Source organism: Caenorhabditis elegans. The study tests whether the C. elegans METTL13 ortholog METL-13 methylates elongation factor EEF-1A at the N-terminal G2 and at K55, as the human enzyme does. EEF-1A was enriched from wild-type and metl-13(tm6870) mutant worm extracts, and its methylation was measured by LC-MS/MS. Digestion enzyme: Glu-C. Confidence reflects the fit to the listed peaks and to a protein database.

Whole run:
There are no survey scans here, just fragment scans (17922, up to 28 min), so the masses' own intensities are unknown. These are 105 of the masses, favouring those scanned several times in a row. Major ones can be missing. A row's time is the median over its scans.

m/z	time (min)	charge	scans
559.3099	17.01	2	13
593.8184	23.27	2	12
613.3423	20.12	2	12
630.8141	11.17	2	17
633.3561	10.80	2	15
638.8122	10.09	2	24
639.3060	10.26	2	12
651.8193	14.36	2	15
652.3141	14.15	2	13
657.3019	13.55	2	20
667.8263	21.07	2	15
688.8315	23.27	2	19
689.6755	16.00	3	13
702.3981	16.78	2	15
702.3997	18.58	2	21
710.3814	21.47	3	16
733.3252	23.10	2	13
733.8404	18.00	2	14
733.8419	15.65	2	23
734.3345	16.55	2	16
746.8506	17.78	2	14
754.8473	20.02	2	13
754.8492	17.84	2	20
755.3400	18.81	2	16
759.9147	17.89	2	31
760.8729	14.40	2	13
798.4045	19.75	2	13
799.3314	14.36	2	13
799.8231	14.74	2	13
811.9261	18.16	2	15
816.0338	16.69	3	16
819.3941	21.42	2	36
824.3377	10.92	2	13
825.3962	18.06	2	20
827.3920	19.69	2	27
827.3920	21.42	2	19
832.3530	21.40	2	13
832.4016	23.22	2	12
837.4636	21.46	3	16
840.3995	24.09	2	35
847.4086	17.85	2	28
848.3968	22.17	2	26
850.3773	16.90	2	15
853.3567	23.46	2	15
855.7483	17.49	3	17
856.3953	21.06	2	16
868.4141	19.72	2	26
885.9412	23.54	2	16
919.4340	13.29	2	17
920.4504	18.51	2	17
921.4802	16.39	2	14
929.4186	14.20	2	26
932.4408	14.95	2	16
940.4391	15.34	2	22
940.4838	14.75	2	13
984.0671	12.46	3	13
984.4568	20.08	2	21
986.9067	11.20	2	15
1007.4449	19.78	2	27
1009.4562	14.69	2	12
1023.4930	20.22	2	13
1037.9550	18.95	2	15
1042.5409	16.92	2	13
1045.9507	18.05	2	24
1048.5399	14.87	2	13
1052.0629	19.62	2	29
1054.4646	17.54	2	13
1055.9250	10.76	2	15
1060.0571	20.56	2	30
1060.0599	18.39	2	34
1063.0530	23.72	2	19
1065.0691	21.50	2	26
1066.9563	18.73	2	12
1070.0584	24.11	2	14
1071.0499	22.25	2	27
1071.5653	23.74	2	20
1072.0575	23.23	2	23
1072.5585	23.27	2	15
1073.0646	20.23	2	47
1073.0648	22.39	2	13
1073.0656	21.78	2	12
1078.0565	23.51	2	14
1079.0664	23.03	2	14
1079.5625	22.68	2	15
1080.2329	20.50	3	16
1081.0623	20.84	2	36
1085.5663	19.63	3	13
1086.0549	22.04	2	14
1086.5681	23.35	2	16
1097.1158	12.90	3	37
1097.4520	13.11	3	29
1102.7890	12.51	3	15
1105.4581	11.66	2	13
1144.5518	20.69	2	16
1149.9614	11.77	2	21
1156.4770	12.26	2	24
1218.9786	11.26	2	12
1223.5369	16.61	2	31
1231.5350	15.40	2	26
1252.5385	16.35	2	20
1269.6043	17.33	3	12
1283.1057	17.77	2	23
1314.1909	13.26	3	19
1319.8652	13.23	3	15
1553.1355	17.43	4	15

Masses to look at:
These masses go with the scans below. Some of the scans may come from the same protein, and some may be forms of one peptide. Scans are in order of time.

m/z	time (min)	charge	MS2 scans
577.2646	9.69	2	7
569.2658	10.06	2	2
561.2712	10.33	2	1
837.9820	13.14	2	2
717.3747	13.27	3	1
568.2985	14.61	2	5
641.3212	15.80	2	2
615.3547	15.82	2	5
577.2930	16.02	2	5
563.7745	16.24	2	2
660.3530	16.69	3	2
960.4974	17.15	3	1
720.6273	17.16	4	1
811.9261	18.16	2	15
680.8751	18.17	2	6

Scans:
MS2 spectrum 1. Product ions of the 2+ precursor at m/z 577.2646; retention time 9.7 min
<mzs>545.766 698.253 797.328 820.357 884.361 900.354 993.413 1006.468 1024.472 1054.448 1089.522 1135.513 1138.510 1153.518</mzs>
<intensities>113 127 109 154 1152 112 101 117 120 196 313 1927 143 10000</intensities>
Proposed peptide: (+42.01)-VKSVEM(+15.99)HHE [about even]
Protein: Elongation factor 1-alpha (eef-1A.1, P53013), if the peptide is right
Peaks accounted for:
y5: 698.253
y6: 797.328
y7: 884.361
b8: 1006.468
y7-64: 820.357

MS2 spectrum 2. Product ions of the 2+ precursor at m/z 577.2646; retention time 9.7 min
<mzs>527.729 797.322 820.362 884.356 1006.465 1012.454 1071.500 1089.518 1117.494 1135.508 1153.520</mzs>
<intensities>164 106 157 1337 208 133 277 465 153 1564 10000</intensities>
Proposed peptide: (+42.01)-VKSVEM(+15.99)HHE [about even]
Protein: Elongation factor 1-alpha (eef-1A.1, P53013), if the peptide is right
Peaks accounted for:
y6: 797.322
y7: 884.356
y8: 1012.454
b8: 1006.465
y7-64: 820.362

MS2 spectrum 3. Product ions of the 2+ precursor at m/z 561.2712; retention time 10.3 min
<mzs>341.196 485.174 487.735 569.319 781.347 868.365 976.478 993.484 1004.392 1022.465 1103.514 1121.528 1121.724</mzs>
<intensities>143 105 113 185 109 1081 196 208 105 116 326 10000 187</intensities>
Proposed peptide: (+26.02)-VKSVEMHHE [less likely]
Protein: Elongation factor 1-alpha (eef-1A.1, P53013), if the peptide is right
Peaks accounted for:
y7: 868.365
b5: 569.319

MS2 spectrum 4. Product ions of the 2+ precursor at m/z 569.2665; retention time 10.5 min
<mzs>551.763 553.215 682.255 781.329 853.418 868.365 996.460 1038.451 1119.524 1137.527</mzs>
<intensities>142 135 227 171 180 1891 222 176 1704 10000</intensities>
Proposed peptide: (+42.01)-VKSVEMHHE [highly likely]
Protein: Elongation factor 1-alpha (eef-1A.1, P53013)
Peaks accounted for:
y4: 553.215
y5: 682.255
y6: 781.329
y7: 868.365
y8: 996.460
b7: 853.418
parent: 1137.527

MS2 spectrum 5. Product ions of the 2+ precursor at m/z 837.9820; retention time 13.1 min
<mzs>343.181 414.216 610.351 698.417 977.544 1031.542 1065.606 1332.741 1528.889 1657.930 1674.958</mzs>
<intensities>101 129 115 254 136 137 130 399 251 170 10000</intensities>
Proposed peptide: KKDVQVPAAQPVAPVQ [highly likely]
Protein: Small ribosomal subunit protein uS3 (rps-3, P48152)
Peaks accounted for:
y6: 610.351
y10: 977.544
b6: 698.417
b10: 1065.606
b13: 1332.741
b15: 1528.889
parent: 1674.958

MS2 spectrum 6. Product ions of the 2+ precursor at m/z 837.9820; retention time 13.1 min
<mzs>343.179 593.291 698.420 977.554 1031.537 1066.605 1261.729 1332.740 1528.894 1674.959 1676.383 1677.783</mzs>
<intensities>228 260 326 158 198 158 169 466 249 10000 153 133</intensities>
The same precursor as scan 5 and at about the same time. Recurring here: scan 5's b6, b13, b15 and y10.
Proposed peptide: KKDVQVPAAQPVAPVQ [highly likely]
Protein: Small ribosomal subunit protein uS3 (rps-3, P48152)
Peaks accounted for:
y10: 977.554
b6: 698.420
b12: 1261.729
b13: 1332.740
b15: 1528.894
parent: 1674.959

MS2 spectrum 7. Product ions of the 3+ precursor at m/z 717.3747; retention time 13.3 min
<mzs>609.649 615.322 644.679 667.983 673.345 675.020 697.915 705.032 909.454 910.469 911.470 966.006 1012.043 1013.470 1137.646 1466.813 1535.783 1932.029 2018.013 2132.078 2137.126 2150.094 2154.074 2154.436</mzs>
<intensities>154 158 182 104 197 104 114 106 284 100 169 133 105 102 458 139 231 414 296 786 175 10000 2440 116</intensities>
Proposed peptide: ARTFHAQVIIM(+15.99)NHPGQISN [highly likely]
Protein: Elongation factor 1-alpha (eef-1A.1, P53013)
Peaks accounted for:
b8: 911.470
b10: 1137.646
b13: 1535.783
b16(2+): 909.454
b17(2+): 966.006
b18: 2018.013

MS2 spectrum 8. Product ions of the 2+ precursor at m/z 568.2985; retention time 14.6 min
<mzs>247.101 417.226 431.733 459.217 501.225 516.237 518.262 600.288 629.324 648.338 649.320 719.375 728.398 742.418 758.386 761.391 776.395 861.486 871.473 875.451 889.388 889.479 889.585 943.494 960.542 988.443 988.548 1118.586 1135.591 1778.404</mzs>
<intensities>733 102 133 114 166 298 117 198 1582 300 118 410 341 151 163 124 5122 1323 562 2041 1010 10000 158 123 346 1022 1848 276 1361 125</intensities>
Proposed peptide: FLKSGDAGIVE [almost certain]
Protein: Elongation factor 1-alpha (eef-1A.1, P53013)
Peaks accounted for:
y9: 875.451
b6: 648.338
b7: 719.375
b8: 776.395
b9: 889.479
b10: 988.548
b8-18: 758.386
b9-18: 871.473
a9: 861.486

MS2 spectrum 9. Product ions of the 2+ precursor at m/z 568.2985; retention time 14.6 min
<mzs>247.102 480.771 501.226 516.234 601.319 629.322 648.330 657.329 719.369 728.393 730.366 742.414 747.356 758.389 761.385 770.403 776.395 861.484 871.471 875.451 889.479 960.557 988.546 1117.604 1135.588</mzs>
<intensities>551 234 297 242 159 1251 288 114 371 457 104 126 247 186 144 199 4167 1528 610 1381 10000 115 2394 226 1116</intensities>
Same precursor as scan 8 and at about the same time. Shared peaks include that scan's b6, b7, b8, b9, b10 and y9.
Proposed peptide: FLKSGDAGIVE [almost certain]
Protein: Elongation factor 1-alpha (eef-1A.1, P53013)
Peaks accounted for:
y8: 747.356
y9: 875.451
b6: 648.330
b7: 719.369
b8: 776.395
b9: 889.479
b10: 988.546
b8-18: 758.389
b9-18: 871.471
a9: 861.484
a10: 960.557

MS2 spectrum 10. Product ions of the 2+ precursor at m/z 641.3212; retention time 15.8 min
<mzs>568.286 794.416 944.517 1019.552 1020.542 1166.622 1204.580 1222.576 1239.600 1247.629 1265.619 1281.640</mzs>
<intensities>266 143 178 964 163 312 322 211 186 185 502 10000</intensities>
Proposed peptide: DFPKFLKSGDAG [highly likely]
Protein: Elongation factor 1-alpha (eef-1A.1, P53013)
Peaks accounted for:
y8: 794.416
y10: 1019.552
y11: 1166.622
b9: 1020.542
b10(2+): 568.286
parent: 1281.640

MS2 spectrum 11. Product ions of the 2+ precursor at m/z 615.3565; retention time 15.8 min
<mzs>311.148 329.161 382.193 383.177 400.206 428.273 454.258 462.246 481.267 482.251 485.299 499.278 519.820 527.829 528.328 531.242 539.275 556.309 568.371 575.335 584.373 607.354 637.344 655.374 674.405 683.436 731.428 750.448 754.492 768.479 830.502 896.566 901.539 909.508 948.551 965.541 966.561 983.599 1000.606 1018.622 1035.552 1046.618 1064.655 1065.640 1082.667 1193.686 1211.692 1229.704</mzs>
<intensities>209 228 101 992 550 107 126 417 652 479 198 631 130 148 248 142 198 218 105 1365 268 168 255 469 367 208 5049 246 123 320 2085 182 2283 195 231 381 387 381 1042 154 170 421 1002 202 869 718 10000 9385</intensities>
Proposed peptide: QTVAVGVIKSVE [almost certain]
Protein: Elongation factor 1-alpha (eef-1A.1, P53013)
Peaks accounted for:
y5: 575.335
y6: 674.405
y7: 731.428
y8: 830.502
y9: 901.539
y10: 1000.606
b5: 499.278
b6: 556.309
b7: 655.374
b9: 896.566
b10: 983.599
b11: 1082.667
b6-17: 539.275
b8-18: 750.448
b10-17: 966.561
b11-18: 1064.655
b11-17: 1065.640
parent: 1229.704

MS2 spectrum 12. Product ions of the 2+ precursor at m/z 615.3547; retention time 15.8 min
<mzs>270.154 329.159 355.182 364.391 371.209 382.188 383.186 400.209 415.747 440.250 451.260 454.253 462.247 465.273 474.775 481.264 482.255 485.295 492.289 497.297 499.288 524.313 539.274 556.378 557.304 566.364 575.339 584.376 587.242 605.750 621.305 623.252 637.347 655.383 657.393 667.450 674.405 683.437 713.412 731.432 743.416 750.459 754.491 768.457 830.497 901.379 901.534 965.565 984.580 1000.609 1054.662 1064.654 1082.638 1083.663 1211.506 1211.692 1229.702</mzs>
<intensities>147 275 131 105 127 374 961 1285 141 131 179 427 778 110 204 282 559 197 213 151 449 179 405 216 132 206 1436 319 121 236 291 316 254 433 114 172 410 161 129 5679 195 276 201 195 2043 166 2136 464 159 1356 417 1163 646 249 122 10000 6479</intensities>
Same precursor as scan 11 and at about the same time. Shared peaks include scan 11's b5, b7, y5, y6, y7, y8, y9 and y10.
Proposed peptide: QTVAVGVIKSVE [almost certain]
Protein: Elongation factor 1-alpha (eef-1A.1, P53013)
Peaks accounted for:
y4: 462.247
y5: 575.339
y6: 674.405
y7: 731.432
y8: 830.497
y8(2+): 415.747
y9: 901.534
y10: 1000.609
b5: 499.288
b7: 655.383
b8: 768.457
b10(2+): 492.289
b11: 1082.638
y6-17: 657.393
y7-18: 713.412
b4-17: 383.186
b5-17: 482.255
b6-17: 539.274
b8-18: 750.459
b10-18: 965.565
b11-18: 1064.654
a11: 1054.662
parent: 1229.702

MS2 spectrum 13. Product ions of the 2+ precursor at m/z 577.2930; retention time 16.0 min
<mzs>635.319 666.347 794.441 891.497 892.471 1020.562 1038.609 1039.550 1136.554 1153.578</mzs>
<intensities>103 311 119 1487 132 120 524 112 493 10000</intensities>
Against scan 10, the neutral mass is about 128.06 Da lighter. The peaks in common include that scan's b9. Moved by the same mass: scan 10's y8 to 666.347 (y6 here), y10 to 891.497 (y8 here).
Proposed peptide: DFPKFLKSGD [almost certain]
Protein: Elongation factor 1-alpha (eef-1A.1, P53013)
Peaks accounted for:
y6: 666.347
y7: 794.441
y8: 891.497
b5: 635.319
b9: 1020.562

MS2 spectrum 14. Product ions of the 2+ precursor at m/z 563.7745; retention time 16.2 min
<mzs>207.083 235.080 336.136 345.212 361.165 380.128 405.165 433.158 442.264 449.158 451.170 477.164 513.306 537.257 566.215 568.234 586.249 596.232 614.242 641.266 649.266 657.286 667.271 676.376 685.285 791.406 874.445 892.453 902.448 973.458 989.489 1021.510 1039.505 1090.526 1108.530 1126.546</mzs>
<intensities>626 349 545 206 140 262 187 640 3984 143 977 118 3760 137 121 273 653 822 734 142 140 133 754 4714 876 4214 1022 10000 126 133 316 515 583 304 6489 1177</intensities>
Proposed peptide: SFTDYAPLGR [almost certain]
Protein: Elongation factor 1-alpha (eef-1A.1, P53013)
Peaks accounted for:
y5: 513.306
y6: 676.376
y7: 791.406
y8: 892.453
y9: 1039.505
b5: 614.242
b6: 685.285
y8-18: 874.445
y9-18: 1021.510
b5-18: 596.232
b6-18: 667.271
a5: 586.249
a6: 657.286
parent: 1126.546

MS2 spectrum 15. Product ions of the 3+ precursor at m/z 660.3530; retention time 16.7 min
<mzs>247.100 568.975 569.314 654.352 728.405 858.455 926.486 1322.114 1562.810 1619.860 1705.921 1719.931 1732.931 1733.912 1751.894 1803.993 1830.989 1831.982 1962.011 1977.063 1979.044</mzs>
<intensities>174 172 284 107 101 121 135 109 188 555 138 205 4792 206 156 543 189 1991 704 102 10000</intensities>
Proposed peptide: KVEDFPKFLKSGDAGIVE [about even]
Protein: Elongation factor 1-alpha (eef-1A.1, P53013), if the peptide is right
Peaks accounted for:
y16: 1751.894
b14: 1562.810
b15: 1619.860
b16: 1732.931
b17: 1831.982
b16-17(2+): 858.455
a17: 1803.993
parent-18(3+): 654.352
parent: 1979.044

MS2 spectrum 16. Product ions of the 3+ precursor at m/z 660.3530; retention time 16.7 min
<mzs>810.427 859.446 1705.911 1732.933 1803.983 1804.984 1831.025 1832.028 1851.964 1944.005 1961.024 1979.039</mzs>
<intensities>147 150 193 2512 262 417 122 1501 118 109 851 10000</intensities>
Proposed peptide: KVEDFPKFLKSGDAGIVE [less likely]
Protein: Elongation factor 1-alpha (eef-1A.1, P53013), if the peptide is right
Peaks accounted for:
b15(2+): 810.427
b16: 1732.933
b17: 1832.028
parent: 1979.039

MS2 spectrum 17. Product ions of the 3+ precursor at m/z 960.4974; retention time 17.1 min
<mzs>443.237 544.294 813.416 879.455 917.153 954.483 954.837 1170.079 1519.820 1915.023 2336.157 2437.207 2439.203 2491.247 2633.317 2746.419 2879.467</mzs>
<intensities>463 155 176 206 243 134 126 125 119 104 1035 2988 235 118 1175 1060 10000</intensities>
Proposed peptide: ARTFHAQVIIMNHPGQISNGYTPVLD [about even]
Protein: Elongation factor 1-alpha (eef-1A.1, P53013), if the peptide is right
Peaks accounted for:
y5: 544.294
b17: 1915.023
b21: 2336.157
b22: 2437.207
b24: 2633.317
b25: 2746.419
parent-18(3+): 954.483

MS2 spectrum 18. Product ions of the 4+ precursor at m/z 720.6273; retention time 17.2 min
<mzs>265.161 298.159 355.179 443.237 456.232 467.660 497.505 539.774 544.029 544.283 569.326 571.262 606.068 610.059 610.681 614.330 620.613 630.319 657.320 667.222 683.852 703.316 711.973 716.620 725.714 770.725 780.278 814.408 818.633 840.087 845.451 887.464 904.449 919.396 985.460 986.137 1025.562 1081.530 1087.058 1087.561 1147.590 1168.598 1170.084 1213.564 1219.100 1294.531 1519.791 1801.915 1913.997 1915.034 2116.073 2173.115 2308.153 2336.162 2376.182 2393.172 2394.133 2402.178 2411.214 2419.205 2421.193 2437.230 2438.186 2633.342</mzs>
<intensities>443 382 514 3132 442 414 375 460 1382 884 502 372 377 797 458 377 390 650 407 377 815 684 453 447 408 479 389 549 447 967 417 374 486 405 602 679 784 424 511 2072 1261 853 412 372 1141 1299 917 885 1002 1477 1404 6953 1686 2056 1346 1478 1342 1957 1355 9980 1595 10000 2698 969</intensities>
Proposed peptide: ARTFHAQVIIMNHPGQISNGYTPVLD [more likely than not]
Protein: Elongation factor 1-alpha (eef-1A.1, P53013), if the peptide is right
Peaks accounted for:
b10(2+): 569.326
b13: 1519.791
b16: 1801.915
b17: 1915.034
b19: 2116.073
b20: 2173.115
b20(2+): 1087.058
b21: 2336.162
b21(2+): 1168.598
b22: 2437.230
b22(2+): 1219.100
b24: 2633.342
b5-18(2+): 298.159
b22-18: 2419.205

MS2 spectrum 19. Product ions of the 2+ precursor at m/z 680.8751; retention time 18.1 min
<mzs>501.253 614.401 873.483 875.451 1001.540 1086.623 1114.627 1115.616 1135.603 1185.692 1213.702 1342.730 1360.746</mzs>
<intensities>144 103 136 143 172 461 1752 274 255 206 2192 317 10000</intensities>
Against scan 8, the neutral mass is about 225.15 Da heavier. Recurring here: scan 8's y9. Shifted by that mass: scan 8's b6 to 873.483 (b8 here), b8 to 1001.540 (b10 here), b9 to 1114.627 (b11 here), b10 to 1213.702 (b12 here).
Proposed peptide: PKFLKSGDAGIVE [almost certain]
Protein: Elongation factor 1-alpha (eef-1A.1, P53013)
Peaks accounted for:
y9: 875.451
y11: 1135.603
b5: 614.401
b8: 873.483
b10: 1001.540
b11: 1114.627
b12: 1213.702
parent: 1360.746

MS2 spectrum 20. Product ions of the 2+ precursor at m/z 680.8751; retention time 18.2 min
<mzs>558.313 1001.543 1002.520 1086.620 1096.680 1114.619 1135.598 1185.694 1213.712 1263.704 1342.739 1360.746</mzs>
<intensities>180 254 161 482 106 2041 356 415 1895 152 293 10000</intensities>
Same precursor as scan 19 and at about the same time. Recurring here: that scan's b10, b11, b12 and y11.
Proposed peptide: PKFLKSGDAGIVE [highly likely]
Protein: Elongation factor 1-alpha (eef-1A.1, P53013)
Peaks accounted for:
y11: 1135.598
y12: 1263.704
b10: 1001.543
b11: 1114.619
b12: 1213.712
a12: 1185.694
parent: 1360.746

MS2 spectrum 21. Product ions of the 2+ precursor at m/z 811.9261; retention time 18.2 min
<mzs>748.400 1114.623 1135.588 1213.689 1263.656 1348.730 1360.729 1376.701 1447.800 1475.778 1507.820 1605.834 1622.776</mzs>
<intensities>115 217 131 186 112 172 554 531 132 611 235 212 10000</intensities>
Against scan 19, this peptide measures about 262.10 Da heavier. Shifted by that mass: that scan's b8 to 1135.588 (b10 here), b10 to 1263.656 (b12 here), b11 to 1376.701 (b13 here), b12 to 1475.778 (b14 here).
Proposed peptide: DFPKFLKSGDAGIVE [almost certain]
Protein: Elongation factor 1-alpha (eef-1A.1, P53013)
Peaks accounted for:
y13: 1360.729
y14: 1507.820
b6: 748.400
b10: 1135.588
b12: 1263.656
b13: 1376.701
b14: 1475.778
a13: 1348.730

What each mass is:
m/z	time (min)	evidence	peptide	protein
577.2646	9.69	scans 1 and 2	(+42.01)-VKSVEM(+15.99)HHE (only a guess)	eef-1A.1, if the peptide is right
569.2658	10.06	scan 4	(+42.01)-VKSVEMHHE	eef-1A.1
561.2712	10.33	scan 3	(+26.02)-VKSVEMHHE (only a guess)	eef-1A.1, if the peptide is right
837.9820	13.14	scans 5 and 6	KKDVQVPAAQPVAPVQ	rps-3
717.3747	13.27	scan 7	ARTFHAQVIIM(+15.99)NHPGQISN	eef-1A.1
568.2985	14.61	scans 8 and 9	FLKSGDAGIVE	eef-1A.1
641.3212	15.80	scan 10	DFPKFLKSGDAG	eef-1A.1
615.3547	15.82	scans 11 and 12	QTVAVGVIKSVE	eef-1A.1
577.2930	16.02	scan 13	DFPKFLKSGD	eef-1A.1
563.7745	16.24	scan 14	SFTDYAPLGR	eef-1A.1
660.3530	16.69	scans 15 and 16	KVEDFPKFLKSGDAGIVE (only a guess)	eef-1A.1, if the peptide is right
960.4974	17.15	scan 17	ARTFHAQVIIMNHPGQISNGYTPVLD (uncertain)	eef-1A.1, if the peptide is right
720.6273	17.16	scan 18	ARTFHAQVIIMNHPGQISNGYTPVLD (uncertain)	eef-1A.1, if the peptide is right
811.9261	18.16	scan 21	DFPKFLKSGDAGIVE	eef-1A.1
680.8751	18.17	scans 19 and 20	PKFLKSGDAGIVE	eef-1A.1

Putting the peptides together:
- Scans 4, 7, 8, 9, 10, 11, 12, 13, 14, 19, 20 and 21: 9 peptides of Elongation factor 1-alpha (eef-1A.1, P53013). These scans cover residues 289-297, 337-355, 389-403, 414-423 and 431-442 of its 463 residues. Scans 1, 2, 3, 15, 16, 17 and 18 may belong here too.